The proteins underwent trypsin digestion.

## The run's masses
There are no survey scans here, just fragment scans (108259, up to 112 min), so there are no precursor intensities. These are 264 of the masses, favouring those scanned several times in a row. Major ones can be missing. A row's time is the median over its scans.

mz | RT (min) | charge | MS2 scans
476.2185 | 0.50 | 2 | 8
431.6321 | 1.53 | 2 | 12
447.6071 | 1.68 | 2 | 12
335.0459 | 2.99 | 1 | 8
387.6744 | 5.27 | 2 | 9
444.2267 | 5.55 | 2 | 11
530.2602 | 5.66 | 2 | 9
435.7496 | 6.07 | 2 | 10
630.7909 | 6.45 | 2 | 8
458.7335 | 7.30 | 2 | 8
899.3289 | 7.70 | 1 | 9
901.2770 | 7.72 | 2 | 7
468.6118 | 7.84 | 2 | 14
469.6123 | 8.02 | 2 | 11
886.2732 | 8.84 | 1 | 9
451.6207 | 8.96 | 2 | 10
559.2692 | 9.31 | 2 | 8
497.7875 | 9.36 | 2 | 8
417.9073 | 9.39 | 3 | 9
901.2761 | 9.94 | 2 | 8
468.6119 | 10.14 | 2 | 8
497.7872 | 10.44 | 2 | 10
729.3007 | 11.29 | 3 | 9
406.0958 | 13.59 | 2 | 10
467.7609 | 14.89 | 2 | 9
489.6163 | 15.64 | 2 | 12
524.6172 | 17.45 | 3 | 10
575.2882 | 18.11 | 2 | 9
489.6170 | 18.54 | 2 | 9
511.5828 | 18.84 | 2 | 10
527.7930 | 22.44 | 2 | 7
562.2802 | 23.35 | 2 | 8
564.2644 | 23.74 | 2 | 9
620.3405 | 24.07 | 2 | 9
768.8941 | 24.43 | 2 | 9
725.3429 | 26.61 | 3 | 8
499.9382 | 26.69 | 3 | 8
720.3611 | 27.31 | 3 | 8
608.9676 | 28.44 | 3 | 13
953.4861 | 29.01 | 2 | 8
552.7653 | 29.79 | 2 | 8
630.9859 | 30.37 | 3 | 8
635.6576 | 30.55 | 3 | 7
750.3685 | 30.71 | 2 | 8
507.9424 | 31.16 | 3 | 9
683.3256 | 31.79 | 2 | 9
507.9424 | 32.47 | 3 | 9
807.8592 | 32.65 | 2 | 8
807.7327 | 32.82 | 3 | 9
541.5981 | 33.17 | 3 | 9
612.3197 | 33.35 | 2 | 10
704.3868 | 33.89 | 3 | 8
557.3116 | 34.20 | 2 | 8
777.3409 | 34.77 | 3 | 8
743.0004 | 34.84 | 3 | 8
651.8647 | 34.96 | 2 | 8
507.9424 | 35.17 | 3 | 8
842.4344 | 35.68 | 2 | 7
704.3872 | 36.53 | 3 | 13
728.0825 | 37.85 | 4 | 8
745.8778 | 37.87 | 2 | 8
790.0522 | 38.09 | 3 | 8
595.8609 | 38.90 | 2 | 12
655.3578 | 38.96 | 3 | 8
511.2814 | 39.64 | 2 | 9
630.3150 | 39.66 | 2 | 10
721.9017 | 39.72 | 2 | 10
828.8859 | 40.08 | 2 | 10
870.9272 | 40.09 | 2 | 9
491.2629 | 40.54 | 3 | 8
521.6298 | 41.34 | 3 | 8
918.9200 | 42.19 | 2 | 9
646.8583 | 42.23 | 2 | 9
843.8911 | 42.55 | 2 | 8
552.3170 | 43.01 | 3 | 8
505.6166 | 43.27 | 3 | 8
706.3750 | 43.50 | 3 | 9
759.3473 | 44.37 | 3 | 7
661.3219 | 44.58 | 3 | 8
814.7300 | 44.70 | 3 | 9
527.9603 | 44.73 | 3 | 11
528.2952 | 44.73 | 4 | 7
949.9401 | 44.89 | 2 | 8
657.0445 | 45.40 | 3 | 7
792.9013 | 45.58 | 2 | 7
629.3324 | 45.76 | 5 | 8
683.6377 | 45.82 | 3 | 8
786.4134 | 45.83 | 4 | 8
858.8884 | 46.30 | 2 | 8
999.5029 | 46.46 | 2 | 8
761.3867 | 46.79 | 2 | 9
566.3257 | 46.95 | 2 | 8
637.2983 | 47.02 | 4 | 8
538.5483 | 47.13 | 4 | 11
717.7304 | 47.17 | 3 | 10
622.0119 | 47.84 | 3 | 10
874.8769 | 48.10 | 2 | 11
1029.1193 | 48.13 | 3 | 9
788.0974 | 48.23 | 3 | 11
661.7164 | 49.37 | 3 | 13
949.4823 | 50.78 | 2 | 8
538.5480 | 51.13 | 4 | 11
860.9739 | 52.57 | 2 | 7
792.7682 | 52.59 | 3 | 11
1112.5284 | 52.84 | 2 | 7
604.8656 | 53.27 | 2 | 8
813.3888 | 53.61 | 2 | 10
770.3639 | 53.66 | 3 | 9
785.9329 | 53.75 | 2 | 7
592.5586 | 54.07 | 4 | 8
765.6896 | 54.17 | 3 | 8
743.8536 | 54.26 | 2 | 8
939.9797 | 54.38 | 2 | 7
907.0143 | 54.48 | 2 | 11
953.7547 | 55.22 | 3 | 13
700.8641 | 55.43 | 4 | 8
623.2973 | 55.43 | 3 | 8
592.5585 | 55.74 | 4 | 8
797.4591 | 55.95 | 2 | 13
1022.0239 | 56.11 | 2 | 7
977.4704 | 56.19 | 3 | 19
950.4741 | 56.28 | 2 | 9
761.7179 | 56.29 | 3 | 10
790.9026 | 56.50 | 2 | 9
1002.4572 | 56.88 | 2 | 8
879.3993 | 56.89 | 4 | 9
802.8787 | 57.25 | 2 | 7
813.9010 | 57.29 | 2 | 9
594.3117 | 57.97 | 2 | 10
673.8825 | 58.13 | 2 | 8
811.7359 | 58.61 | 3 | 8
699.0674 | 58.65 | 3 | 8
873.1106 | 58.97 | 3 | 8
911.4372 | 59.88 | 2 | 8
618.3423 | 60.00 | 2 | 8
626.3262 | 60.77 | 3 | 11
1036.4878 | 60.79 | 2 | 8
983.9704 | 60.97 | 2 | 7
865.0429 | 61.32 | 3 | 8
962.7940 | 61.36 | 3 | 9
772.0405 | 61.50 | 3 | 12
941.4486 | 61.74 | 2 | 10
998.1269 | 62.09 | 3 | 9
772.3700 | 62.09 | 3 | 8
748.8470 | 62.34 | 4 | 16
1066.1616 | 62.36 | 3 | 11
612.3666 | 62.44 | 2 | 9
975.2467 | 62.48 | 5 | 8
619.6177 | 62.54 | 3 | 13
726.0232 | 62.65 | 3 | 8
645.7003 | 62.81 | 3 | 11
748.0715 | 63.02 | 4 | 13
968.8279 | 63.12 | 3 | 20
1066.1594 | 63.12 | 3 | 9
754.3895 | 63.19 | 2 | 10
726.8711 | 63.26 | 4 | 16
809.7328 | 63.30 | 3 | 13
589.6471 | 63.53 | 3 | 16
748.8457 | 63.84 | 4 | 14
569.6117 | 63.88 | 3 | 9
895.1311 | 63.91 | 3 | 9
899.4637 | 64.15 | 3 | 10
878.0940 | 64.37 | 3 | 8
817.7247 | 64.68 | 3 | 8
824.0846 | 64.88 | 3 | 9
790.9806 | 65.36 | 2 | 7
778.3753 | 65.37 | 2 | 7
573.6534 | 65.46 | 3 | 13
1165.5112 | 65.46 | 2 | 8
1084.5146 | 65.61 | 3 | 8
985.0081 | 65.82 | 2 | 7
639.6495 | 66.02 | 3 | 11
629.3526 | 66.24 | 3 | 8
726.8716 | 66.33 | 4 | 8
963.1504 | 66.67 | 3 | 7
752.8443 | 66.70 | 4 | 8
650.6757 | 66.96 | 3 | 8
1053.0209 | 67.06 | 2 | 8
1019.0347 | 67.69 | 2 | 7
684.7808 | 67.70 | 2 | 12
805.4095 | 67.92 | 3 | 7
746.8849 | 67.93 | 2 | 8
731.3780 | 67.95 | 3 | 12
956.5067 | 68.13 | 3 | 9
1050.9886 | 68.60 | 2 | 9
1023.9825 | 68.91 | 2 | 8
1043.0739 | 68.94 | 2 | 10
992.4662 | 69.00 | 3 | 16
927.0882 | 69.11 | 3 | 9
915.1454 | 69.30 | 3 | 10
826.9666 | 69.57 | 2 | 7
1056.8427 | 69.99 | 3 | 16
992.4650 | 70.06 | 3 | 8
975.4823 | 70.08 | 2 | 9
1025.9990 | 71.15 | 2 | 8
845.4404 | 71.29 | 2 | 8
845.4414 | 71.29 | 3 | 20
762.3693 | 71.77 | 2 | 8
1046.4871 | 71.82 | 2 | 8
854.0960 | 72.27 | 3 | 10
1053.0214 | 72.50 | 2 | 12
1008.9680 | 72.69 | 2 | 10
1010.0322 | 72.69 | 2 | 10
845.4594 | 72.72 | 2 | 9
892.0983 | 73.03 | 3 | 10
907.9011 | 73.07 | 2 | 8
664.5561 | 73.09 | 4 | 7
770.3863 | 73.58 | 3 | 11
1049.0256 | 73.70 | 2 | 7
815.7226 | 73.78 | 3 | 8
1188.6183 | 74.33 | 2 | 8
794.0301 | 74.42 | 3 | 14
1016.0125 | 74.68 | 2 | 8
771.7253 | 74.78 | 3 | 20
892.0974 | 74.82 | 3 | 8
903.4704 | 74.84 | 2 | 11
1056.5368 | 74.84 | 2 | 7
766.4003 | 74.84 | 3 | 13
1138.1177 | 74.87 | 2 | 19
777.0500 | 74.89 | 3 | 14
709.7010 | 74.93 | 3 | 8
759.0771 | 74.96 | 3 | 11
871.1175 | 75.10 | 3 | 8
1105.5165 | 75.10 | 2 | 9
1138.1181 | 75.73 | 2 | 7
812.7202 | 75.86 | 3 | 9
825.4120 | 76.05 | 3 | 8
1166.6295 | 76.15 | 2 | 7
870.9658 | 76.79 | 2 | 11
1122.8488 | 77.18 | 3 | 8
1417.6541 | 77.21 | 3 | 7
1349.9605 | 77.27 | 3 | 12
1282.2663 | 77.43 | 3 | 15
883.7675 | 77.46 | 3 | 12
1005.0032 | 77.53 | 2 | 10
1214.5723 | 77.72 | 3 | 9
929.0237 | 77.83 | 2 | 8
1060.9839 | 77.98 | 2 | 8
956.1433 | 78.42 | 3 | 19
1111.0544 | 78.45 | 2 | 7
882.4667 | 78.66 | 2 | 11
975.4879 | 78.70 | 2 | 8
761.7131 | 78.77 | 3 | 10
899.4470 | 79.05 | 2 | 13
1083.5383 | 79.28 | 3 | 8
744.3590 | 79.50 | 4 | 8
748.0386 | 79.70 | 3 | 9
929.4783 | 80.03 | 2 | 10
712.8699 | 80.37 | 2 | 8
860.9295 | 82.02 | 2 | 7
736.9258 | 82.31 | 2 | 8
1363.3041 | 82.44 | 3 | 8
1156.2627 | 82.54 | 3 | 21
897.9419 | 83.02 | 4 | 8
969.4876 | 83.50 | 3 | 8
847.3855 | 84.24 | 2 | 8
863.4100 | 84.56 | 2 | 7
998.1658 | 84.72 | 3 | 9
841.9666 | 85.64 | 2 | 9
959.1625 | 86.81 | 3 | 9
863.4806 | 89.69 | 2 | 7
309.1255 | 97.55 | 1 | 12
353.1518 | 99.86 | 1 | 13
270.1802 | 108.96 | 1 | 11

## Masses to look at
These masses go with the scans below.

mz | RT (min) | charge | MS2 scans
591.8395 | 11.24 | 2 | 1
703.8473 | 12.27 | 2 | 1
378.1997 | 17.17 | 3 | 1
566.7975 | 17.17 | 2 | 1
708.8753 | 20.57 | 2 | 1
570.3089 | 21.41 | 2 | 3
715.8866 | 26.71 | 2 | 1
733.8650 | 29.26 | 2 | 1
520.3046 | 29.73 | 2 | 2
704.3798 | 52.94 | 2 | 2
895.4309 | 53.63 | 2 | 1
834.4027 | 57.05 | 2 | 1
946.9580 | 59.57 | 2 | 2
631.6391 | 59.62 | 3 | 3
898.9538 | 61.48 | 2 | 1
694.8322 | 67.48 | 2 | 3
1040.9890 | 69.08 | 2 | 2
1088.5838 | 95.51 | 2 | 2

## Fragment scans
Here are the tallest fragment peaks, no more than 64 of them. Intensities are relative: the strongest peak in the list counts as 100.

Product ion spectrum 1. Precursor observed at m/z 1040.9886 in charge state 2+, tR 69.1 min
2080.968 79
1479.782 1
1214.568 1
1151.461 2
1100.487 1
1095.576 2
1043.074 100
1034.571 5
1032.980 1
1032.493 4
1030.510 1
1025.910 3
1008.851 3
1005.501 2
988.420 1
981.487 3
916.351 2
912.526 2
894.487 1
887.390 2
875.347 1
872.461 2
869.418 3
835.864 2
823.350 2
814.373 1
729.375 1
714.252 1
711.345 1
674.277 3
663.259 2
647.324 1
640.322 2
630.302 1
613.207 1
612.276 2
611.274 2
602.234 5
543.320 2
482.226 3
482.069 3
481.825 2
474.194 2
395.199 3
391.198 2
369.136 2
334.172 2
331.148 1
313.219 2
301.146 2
What it could be: {"ATGENEAENAIISAVESGYR": "fairly high, 90%"}
Assignments:
| m/z | ion |
|---|---|
| 395.199 | y3 |
| 482.226 | y4 |
| 602.234 | b6 |
| 611.274 | y5 |
| 640.322 | y12 2+ |
| 916.351 | b9 |
| 981.487 | y9 |

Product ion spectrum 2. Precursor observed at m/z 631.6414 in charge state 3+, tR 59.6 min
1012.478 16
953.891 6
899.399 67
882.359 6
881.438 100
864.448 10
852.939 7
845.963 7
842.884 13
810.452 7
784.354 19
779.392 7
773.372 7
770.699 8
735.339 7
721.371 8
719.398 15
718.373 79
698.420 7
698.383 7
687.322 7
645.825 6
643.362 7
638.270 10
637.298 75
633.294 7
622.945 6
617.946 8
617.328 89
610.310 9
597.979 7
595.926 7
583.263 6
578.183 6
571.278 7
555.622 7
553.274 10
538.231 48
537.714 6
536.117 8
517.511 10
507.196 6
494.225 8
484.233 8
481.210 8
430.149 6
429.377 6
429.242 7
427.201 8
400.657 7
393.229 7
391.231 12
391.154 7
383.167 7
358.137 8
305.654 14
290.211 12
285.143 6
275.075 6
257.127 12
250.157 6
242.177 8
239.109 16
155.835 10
What it could be: {"THNQGVFDIYTPEMKL": "high, 99%"}
Assignments:
| m/z | ion |
|---|---|
| 239.109 | b2 |
| 391.231 | y3 |
| 481.210 | b4 |
| 538.231 | b5 |
| 617.328 | y5 |
| 637.298 | b6 |
| 687.322 | b12 2+ |
| 718.373 | y6 |
| 784.354 | b7 |
| 881.438 | y7 |
| 882.359 | b8-NH3 |
| 899.399 | b8 |
| 1012.478 | b9 |

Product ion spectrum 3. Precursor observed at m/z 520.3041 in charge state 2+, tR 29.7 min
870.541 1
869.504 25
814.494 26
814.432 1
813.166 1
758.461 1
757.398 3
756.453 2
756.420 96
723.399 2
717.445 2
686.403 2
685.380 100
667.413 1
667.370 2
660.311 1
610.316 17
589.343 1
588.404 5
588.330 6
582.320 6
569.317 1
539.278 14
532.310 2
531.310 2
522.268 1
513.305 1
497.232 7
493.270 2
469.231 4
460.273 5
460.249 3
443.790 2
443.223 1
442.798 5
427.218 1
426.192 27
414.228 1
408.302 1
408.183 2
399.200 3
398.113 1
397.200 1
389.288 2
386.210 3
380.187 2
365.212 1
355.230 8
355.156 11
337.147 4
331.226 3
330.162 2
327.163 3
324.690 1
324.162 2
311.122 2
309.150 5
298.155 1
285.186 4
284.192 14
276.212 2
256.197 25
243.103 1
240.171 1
What it could be: {"[+57.0215]-LLAPGAEAIK": "fairly high, 85%", "something else": "very low, 15%"}
Assignments:
| m/z | ion |
|---|---|
| 256.197 | a2 |
| 284.192 | b2 |
| 355.156 | internal-PGAE |
| 355.230 | b3 |
| 426.192 | internal-PGAEA |
| 460.273 | y4 |
| 513.305 | y5-H2O |
| 531.310 | y5 |
| 539.278 | internal-PGAEAI |
| 588.330 | y6 |
| 667.370 | y7-H2O |
| 685.380 | y7 |
| 756.420 | y8 |
| 869.504 | y9 |

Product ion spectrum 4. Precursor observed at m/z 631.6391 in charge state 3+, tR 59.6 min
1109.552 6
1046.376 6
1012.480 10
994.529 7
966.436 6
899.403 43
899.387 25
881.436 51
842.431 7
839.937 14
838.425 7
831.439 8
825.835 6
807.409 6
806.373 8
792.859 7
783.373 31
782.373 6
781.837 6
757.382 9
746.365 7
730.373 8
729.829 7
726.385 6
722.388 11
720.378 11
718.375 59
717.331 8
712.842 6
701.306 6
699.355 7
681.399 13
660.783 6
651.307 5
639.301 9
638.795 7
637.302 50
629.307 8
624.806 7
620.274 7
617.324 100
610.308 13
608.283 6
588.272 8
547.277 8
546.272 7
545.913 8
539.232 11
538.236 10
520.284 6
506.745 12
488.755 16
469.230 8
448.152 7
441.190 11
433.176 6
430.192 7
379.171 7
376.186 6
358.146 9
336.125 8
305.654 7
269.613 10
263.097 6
Same precursor as scan 2 and at about the same time. Recurring here: scan 2's b5, b6, b8, b9, y5, y6 and y7.
What it could be: {"THNQGVFDIYTPEMKL": "high, 99%"}
Assignments:
| m/z | ion |
|---|---|
| 336.125 | b3-NH3 |
| 376.186 | internal-FDI |
| 488.755 | y8-H2O 2+ |
| 506.745 | b9 2+ |
| 520.284 | y4 |
| 538.236 | b5 |
| 546.272 | y9-H2O 2+ |
| 588.272 | b10 2+ |
| 617.324 | y5 |
| 620.274 | b6-NH3 |
| 637.302 | b6 |
| 638.795 | b11 2+ |
| 639.301 | b11 2+ iso1 |
| 718.375 | y6 |
| 881.436 | y7 |
| 899.403 | b8 |
| 994.529 | y8 |
| 1012.480 | b9 |
| 1109.552 | y9 |

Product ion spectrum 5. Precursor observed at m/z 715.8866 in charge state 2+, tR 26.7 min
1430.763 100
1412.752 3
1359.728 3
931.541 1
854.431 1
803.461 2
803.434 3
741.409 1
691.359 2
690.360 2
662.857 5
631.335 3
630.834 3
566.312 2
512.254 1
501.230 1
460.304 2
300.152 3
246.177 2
What it could be: {"AVEAEK[+14.0157]VDDLTVK": "very low, 30%", "something else": "medium, 70%"}
Assignments:
| m/z | ion |
|---|---|
| 246.177 | y2 |
| 300.152 | b3 |
| 460.304 | y4 |
| 566.312 | y10 2+ |
| 630.834 | y11 2+ |
| 631.335 | y11 2+ iso1 |
| 690.360 | y6 |
| 741.409 | b7 |
| 931.541 | y8 |
| 1359.728 | y12 |
| 1430.763 | parent |

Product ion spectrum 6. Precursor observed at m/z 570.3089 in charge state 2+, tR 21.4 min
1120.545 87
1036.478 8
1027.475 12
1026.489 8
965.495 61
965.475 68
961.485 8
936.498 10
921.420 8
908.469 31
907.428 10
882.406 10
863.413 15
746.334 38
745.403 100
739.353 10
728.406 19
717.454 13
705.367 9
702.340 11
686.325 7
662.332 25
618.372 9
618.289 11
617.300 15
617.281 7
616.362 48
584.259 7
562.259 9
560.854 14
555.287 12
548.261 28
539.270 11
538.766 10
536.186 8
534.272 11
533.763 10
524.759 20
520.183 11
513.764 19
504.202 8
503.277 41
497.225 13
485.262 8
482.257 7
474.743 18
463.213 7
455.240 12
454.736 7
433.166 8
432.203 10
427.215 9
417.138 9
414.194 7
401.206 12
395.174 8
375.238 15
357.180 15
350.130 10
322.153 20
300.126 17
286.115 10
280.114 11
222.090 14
What it could be: unknown

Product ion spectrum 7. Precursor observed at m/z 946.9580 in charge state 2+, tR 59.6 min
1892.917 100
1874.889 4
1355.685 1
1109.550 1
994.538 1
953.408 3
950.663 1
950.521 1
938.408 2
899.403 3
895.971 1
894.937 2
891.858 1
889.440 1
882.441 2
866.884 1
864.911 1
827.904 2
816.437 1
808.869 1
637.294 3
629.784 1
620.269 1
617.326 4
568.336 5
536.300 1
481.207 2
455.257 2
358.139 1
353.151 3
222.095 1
Same neutral mass as scan 2, at another charge and at about the same time. The peaks in common include that scan's b4, b6, b8 and y5.
What it could be: {"THNQGVFDIYTPEMKL": "high, 99%"}
Assignments:
| m/z | ion |
|---|---|
| 353.151 | b3 |
| 481.207 | b4 |
| 617.326 | y5 |
| 620.269 | b6-NH3 |
| 629.784 | b11-H2O 2+ |
| 637.294 | b6 |
| 808.869 | b14-NH3 2+ |
| 827.904 | y14 2+ |
| 899.403 | b8 |
| 994.538 | y8 |
| 1109.550 | y9 |
| 1355.685 | y11 |
| 1892.917 | parent |

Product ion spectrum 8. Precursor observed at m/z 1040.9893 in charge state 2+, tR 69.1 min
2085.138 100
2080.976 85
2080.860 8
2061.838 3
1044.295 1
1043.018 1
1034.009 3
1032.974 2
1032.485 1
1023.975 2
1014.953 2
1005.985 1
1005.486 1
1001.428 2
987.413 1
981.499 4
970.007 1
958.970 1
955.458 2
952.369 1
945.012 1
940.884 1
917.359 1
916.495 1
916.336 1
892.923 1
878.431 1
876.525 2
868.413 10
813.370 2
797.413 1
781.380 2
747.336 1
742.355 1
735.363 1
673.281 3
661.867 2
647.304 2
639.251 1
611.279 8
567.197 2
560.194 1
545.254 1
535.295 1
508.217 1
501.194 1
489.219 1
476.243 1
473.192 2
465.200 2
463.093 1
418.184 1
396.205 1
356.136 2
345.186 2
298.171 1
What it could be: {"ATGENEAENAIISAVESGYR": "fairly high, 90%"}
Assignments:
| m/z | ion |
|---|---|
| 465.200 | y4-NH3 |
| 473.192 | b5 |
| 611.279 | y5 |
| 673.281 | b7 |
| 781.380 | y7 |
| 868.413 | y8 |
| 981.499 | y9 |
| 987.413 | b10 |
| 1005.486 | y19 2+ |
| 1005.985 | y19 2+ iso1 |
| 1032.485 | parent-NH3 2+ |
| 2080.976 | parent |

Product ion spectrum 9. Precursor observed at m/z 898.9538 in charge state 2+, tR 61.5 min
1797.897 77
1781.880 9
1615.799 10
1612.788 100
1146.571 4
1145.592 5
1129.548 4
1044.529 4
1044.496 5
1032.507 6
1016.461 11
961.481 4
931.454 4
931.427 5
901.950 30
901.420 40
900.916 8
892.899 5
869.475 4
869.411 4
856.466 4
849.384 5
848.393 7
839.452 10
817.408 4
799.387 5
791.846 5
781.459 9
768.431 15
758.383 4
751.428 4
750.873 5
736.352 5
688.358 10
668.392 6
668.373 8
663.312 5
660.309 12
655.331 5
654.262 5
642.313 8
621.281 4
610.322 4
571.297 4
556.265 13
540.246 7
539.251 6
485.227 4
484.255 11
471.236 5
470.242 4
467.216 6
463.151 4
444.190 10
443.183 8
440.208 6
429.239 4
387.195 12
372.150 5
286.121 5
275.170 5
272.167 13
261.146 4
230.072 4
What it could be: no reliable match

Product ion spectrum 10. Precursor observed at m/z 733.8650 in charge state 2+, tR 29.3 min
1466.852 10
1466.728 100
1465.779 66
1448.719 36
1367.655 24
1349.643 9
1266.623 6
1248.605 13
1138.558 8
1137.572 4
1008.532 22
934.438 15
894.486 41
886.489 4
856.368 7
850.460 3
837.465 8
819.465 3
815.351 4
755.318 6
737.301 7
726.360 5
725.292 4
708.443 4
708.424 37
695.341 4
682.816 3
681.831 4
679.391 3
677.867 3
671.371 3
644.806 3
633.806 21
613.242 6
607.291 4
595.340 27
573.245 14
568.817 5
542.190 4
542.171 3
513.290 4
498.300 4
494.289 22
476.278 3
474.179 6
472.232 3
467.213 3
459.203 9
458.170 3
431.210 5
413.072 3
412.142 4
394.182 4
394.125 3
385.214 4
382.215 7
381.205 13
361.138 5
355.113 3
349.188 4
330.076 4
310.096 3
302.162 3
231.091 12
What it could be: {"VTEENGELTIYAK": "high, 99%"}
Assignments:
| m/z | ion |
|---|---|
| 381.205 | y3 |
| 431.210 | a4 |
| 459.203 | b4 |
| 474.179 | internal-TEEN |
| 494.289 | y4 |
| 573.245 | b5 |
| 595.340 | y5 |
| 613.242 | b6-NH3 |
| 633.806 | y11 2+ |
| 708.424 | y6 |
| 819.465 | y7-H2O |
| 837.465 | y7 |
| 894.486 | y8 |
| 1008.532 | y9 |
| 1137.572 | y10 |
| 1248.605 | y11-H2O |
| 1266.623 | y11 |
| 1349.643 | y12-H2O |
| 1367.655 | y12 |
| 1466.728 | parent |

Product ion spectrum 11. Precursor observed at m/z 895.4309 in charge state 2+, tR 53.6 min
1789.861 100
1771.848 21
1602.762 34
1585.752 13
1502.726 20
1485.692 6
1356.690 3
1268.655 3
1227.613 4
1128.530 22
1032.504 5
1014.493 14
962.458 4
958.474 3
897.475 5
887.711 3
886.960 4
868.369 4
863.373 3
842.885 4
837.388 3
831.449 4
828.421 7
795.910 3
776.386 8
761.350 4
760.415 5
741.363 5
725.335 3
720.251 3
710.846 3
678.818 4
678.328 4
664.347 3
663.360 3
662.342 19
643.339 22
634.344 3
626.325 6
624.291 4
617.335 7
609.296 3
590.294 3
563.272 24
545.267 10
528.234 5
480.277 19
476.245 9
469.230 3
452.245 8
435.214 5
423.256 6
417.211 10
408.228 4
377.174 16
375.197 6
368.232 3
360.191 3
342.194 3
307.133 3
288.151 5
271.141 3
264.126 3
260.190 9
What it could be: {"SVTFQVNGENAYGYLK": "high, 99%"}
Assignments:
| m/z | ion |
|---|---|
| 260.190 | y2 |
| 288.151 | b3 |
| 375.197 | internal-FQV |
| 417.211 | b4-H2O |
| 423.256 | y3 |
| 435.214 | b4 |
| 476.245 | internal-VTFQ |
| 480.277 | y4 |
| 545.267 | b5-H2O |
| 563.272 | b5 |
| 626.325 | y5-NH3 |
| 643.339 | y5 |
| 662.342 | b6 |
| 678.328 | y12 2+ |
| 776.386 | b7 |
| 828.421 | y7 |
| 962.458 | b9 |
| 1014.493 | y9 |
| 1128.530 | y10 |
| 1227.613 | y11 |
| 1485.692 | y13-NH3 |
| 1502.726 | y13 |
| 1585.752 | y14-H2O |
| 1789.861 | parent |

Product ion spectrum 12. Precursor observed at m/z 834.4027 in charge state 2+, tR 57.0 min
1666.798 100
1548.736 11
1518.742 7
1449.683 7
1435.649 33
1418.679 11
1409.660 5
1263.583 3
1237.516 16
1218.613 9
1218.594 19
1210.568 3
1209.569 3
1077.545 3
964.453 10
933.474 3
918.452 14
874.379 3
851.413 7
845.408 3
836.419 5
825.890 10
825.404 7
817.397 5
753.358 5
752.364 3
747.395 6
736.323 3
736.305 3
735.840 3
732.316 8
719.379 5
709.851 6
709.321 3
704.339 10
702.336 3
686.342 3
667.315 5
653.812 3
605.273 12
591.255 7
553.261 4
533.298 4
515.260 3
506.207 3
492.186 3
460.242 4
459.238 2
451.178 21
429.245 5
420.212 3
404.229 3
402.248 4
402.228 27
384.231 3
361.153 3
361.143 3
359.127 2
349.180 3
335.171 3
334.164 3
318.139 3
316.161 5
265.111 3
What it could be: {"VVTC[+57.0215]MIFKDDPEIT": "high, 99%"}
Assignments:
| m/z | ion |
|---|---|
| 361.153 | internal-VTC[+57.0215] |
| 459.238 | y4 |
| 506.207 | internal-TC[+57.0215]MI |
| 591.255 | b5 |
| 653.812 | b11 2+ |
| 686.342 | b6-H2O |
| 704.339 | b6 |
| 709.321 | b12-H2O 2+ |
| 817.397 | y7 |
| 825.404 | parent-H2O 2+ |
| 825.890 | parent-NH3 2+ |
| 851.413 | b7 |
| 964.453 | y8 |
| 1077.545 | y9 |
| 1209.569 | b10 |
| 1210.568 | b10 iso1 |
| 1435.649 | b12 |
| 1548.736 | b13 |

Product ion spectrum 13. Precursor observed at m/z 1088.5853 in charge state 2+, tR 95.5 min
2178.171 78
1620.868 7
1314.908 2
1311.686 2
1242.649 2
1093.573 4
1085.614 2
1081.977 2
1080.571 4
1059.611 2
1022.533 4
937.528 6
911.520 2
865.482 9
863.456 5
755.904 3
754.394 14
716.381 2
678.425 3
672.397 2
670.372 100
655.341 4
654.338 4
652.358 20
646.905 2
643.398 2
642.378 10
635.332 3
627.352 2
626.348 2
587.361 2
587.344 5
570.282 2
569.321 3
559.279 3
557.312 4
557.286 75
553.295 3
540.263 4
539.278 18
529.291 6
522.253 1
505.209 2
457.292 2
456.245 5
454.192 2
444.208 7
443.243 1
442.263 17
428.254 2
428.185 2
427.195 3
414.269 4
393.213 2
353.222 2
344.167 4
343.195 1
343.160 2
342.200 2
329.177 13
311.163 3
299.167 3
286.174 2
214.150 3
What it could be: {"ITNIDIPVAFASAFEGEIIR": "fairly high, 90%"}
Assignments:
| m/z | ion |
|---|---|
| 311.163 | b3-H2O |
| 329.177 | b3 |
| 342.200 | internal-IDI |
| 343.160 | internal-NID |
| 414.269 | a4 |
| 442.263 | b4 |
| 529.291 | a5 |
| 539.278 | b5-H2O |
| 540.263 | b5-NH3 |
| 557.286 | b5 |
| 587.344 | y5 |
| 642.378 | a6 |
| 652.358 | b6-H2O |
| 670.372 | b6 |
| 716.381 | y6 |
| 863.456 | y7 |
| 937.528 | b9 |
| 1242.649 | b12 |

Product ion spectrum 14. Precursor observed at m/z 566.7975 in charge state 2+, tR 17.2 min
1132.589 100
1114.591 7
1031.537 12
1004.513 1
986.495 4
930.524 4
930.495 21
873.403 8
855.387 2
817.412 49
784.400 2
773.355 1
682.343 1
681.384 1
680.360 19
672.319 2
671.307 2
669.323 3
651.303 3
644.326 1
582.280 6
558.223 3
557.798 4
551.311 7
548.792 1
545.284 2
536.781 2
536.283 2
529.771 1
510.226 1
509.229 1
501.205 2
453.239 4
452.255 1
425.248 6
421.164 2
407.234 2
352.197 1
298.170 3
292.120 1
What it could be: {"TTIHESFGIK": "high, 99%"}
Assignments:
| m/z | ion |
|---|---|
| 298.170 | b3-H2O |
| 352.197 | internal-TIH |
| 425.248 | a4 |
| 453.239 | b4 |
| 501.205 | internal-HESF |
| 551.311 | y5 |
| 557.798 | parent-H2O 2+ |
| 582.280 | b5 |
| 651.303 | b6-H2O |
| 669.323 | b6 |
| 680.360 | y6 |
| 817.412 | y7 |
| 855.387 | b8-H2O |
| 873.403 | b8 |
| 930.495 | y8 |
| 986.495 | b9 |
| 1031.537 | y9 |
| 1132.589 | parent |

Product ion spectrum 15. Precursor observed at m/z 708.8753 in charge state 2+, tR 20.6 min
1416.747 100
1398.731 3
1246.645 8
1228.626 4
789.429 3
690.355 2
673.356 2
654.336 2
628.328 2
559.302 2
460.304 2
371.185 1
What it could be: {"AVEAEKVDDLTVK": "high, 99%"}
Assignments:
| m/z | ion |
|---|---|
| 371.185 | b4 |
| 460.304 | y4 |
| 559.302 | y10 2+ |
| 628.328 | b6 |
| 673.356 | y12 2+ |
| 690.355 | y6 |
| 789.429 | y7 |
| 1228.626 | y11-H2O |
| 1246.645 | y11 |
| 1416.747 | parent |

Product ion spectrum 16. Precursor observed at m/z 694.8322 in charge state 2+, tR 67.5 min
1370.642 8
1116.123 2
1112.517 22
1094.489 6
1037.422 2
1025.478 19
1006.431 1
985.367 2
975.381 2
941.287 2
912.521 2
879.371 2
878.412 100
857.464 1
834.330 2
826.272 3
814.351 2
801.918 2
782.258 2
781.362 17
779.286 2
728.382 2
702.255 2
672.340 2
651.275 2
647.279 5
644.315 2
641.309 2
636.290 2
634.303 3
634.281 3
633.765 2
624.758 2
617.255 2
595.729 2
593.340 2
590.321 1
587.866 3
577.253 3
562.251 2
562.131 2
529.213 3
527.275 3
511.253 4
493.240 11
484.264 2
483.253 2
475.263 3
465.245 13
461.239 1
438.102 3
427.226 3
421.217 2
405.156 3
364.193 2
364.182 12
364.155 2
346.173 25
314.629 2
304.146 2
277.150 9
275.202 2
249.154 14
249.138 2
What it could be: {"LYSFPFC[+57.0215]IEGR": "high, 99%"}
Assignments:
| m/z | ion |
|---|---|
| 249.154 | a2 |
| 277.150 | b2 |
| 346.173 | b3-H2O |
| 364.182 | b3 |
| 405.156 | internal-PFC[+57.0215] |
| 483.253 | a4 |
| 493.240 | b4-H2O |
| 511.253 | b4 |
| 634.303 | y5 |
| 647.279 | internal-PFC[+57.0215]IE |
| 781.362 | y6 |
| 878.412 | y7 |
| 1025.478 | y8 |
| 1094.489 | y9-H2O |
| 1112.517 | y9 |

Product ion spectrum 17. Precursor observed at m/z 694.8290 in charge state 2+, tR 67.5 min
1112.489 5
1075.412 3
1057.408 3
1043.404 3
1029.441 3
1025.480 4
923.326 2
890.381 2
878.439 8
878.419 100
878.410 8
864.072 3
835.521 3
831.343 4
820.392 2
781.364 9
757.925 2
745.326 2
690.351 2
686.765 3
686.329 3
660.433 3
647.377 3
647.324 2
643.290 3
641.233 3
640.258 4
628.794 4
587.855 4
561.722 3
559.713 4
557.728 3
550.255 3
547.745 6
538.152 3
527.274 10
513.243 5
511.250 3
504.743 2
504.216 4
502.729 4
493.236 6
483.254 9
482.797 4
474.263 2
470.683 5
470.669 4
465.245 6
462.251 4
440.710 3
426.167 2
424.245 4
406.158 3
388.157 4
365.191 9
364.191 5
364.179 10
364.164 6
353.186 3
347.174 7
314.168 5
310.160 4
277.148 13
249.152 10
The same precursor as scan 16 and at about the same time. Shared peaks include that scan's b2, b3, b4, y6, y7 and y8.
What it could be: {"LYSFPFC[+57.0215]IEGR": "fairly high, 90%"}
Assignments:
| m/z | ion |
|---|---|
| 277.148 | b2 |
| 364.191 | b3 |
| 474.263 | y4 |
| 483.254 | a4 |
| 493.236 | b4-H2O |
| 511.250 | b4 |
| 513.243 | y8 2+ |
| 547.745 | y9-H2O 2+ |
| 686.329 | parent-NH3 2+ |
| 781.364 | y6 |
| 878.419 | y7 |
| 1025.480 | y8 |

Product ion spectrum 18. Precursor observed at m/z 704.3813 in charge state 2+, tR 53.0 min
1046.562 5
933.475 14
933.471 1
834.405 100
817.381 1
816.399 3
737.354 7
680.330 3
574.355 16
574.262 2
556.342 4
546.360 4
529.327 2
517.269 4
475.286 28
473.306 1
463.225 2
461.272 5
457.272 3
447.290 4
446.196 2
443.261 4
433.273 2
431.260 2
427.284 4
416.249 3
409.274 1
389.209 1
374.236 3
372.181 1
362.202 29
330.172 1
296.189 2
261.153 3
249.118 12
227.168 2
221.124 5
What it could be: {"TFILVPGYGAQGGK": "high, 99%"}
Assignments:
| m/z | ion |
|---|---|
| 221.124 | a2 |
| 249.118 | b2 |
| 261.153 | y3 |
| 362.202 | b3 |
| 372.181 | y4-NH3 |
| 389.209 | y4 |
| 447.290 | a4 |
| 457.272 | b4-H2O |
| 473.306 | internal-FILV |
| 475.286 | b4 |
| 517.269 | y6 |
| 546.360 | a5 |
| 556.342 | b5-H2O |
| 574.355 | b5 |
| 680.330 | y7 |
| 737.354 | y8 |
| 817.381 | y9-NH3 |
| 834.405 | y9 |
| 933.475 | y10 |
| 1046.562 | y11 |

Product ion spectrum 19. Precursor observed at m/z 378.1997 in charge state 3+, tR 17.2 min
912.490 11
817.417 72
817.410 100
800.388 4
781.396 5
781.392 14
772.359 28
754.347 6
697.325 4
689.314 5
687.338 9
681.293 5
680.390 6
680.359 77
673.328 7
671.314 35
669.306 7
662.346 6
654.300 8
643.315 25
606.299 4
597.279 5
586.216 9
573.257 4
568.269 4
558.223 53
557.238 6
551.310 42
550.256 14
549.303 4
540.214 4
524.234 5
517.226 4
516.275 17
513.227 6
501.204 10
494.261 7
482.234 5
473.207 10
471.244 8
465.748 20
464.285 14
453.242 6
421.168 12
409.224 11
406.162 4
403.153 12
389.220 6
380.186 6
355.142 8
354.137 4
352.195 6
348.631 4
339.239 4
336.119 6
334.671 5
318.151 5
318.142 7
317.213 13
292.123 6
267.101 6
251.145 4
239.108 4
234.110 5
Same neutral mass as scan 14, at another charge and at about the same time. Recurring here: scan 14's b4, y5, y6 and y7.
What it could be: {"TTIHESFGIK": "high, 99%"}
Assignments:
| m/z | ion |
|---|---|
| 317.213 | y3 |
| 352.195 | internal-TIH |
| 354.137 | internal-HES |
| 421.168 | internal-ESFG |
| 453.242 | b4 |
| 464.285 | y4 |
| 465.748 | y8 2+ |
| 501.204 | internal-HESF |
| 516.275 | y9 2+ |
| 551.310 | y5 |
| 662.346 | y6-H2O |
| 669.306 | b6 |
| 680.359 | y6 |
| 800.388 | y7-NH3 |
| 817.417 | y7 |
| 912.490 | y8-H2O |

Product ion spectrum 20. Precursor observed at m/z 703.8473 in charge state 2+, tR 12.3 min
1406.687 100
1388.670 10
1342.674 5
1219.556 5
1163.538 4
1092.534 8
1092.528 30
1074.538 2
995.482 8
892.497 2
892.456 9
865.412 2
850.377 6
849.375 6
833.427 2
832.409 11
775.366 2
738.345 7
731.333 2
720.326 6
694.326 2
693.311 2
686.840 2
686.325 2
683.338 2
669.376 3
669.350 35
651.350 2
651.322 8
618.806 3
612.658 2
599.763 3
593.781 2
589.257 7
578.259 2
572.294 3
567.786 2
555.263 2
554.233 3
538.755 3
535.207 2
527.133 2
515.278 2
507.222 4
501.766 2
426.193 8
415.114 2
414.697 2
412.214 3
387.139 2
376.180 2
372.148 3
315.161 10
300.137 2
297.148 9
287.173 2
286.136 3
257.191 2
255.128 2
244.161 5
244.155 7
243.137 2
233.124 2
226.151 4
What it could be: {"GKEPYYPVNDPK": "high, 99%"}
Assignments:
| m/z | ion |
|---|---|
| 226.151 | y2-H2O |
| 244.161 | y2 |
| 287.173 | a3 |
| 297.148 | b3-H2O |
| 315.161 | b3 |
| 412.214 | b4 |
| 426.193 | internal-PVND |
| 555.263 | y5-NH3 |
| 572.294 | y5 |
| 651.350 | y6-H2O |
| 669.350 | y6 |
| 720.326 | b6-H2O |
| 738.345 | b6 |
| 832.409 | y7 |
| 995.482 | y8 |
| 1074.538 | y9-H2O |
| 1092.534 | y9 |
| 1163.538 | b10 |
| 1406.687 | parent |

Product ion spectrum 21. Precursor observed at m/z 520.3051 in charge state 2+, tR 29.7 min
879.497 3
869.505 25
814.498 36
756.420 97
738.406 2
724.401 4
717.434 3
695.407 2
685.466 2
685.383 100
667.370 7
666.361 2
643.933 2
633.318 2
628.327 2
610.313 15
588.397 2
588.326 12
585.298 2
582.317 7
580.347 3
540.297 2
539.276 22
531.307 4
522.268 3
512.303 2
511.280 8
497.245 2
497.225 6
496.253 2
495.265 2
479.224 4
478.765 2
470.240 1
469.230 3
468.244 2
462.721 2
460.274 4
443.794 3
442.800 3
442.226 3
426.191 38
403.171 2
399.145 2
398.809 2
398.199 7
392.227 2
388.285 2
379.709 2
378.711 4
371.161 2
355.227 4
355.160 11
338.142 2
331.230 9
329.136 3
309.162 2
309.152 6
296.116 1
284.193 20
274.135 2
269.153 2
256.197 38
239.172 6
The same precursor as scan 3 and at about the same time. Shared peaks include scan 3's b2, b3, y4, y5, y6, y7, y8 and y9.
What it could be: {"[+57.0215]-LLAPGAEAIK": "fairly high, 85%", "something else": "very low, 15%"}
Assignments:
| m/z | ion |
|---|---|
| 256.197 | a2 |
| 284.193 | b2 |
| 331.230 | y3 |
| 355.160 | internal-PGAE |
| 355.227 | b3 |
| 378.711 | y8 2+ |
| 426.191 | internal-PGAEA |
| 460.274 | y4 |
| 531.307 | y5 |
| 539.276 | internal-PGAEAI |
| 580.347 | b6 |
| 588.326 | y6 |
| 667.370 | y7-H2O |
| 685.383 | y7 |
| 738.406 | y8-H2O |
| 756.420 | y8 |
| 869.505 | y9 |

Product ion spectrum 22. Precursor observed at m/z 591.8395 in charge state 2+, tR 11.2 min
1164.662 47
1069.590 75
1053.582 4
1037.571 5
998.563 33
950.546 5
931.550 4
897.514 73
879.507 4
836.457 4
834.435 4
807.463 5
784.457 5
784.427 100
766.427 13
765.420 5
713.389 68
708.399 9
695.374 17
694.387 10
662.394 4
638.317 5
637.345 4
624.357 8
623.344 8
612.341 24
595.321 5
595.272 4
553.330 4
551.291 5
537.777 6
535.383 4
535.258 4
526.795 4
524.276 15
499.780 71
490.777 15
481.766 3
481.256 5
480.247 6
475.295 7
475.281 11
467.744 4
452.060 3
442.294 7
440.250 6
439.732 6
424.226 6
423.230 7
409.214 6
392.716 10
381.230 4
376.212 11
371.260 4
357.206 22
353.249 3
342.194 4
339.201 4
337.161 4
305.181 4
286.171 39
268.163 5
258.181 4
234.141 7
What it could be: {"LATIATHVAASK": "high, 99%"}
Assignments:
| m/z | ion |
|---|---|
| 234.141 | y2 |
| 258.181 | a3 |
| 268.163 | b3-H2O |
| 286.171 | b3 |
| 305.181 | y3 |
| 357.206 | y7 2+ |
| 376.212 | y4 |
| 392.716 | y8 2+ |
| 409.214 | internal-ATHV |
| 423.230 | internal-IATH |
| 440.250 | y9-H2O 2+ |
| 475.281 | y5 |
| 490.777 | y10-H2O 2+ |
| 499.780 | y10 2+ |
| 526.795 | y11-NH3 2+ |
| 553.330 | b6-H2O |
| 595.321 | y6-NH3 |
| 612.341 | y6 |
| 695.374 | y7-H2O |
| 708.399 | b7 |
| 713.389 | y7 |
| 766.427 | y8-H2O |
| 784.427 | y8 |
| 807.463 | b8 |
| 879.507 | y9-H2O |
| 897.514 | y9 |
| 931.550 | b10-H2O |
| 998.563 | y10 |
| 1069.590 | y11 |

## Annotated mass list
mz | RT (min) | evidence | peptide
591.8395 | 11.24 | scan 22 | LATIATHVAASK
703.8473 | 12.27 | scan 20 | GKEPYYPVNDPK
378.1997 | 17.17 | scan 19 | TTIHESFGIK
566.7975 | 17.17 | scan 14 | TTIHESFGIK
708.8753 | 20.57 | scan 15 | AVEAEKVDDLTVK
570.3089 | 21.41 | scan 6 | not assigned
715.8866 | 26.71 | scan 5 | AVEAEK[+14.0157]VDDLTVK (only a guess)
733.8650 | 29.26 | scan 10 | VTEENGELTIYAK
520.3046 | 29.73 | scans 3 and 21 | [+57.0215]-LLAPGAEAIK
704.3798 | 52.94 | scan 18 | TFILVPGYGAQGGK
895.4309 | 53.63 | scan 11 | SVTFQVNGENAYGYLK
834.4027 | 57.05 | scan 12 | VVTC[+57.0215]MIFKDDPEIT
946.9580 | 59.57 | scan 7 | THNQGVFDIYTPEMKL
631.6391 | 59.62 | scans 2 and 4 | THNQGVFDIYTPEMKL
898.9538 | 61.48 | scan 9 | not assigned
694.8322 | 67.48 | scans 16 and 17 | LYSFPFC[+57.0215]IEGR
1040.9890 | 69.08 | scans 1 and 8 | ATGENEAENAIISAVESGYR
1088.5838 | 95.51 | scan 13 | ITNIDIPVAFASAFEGEIIR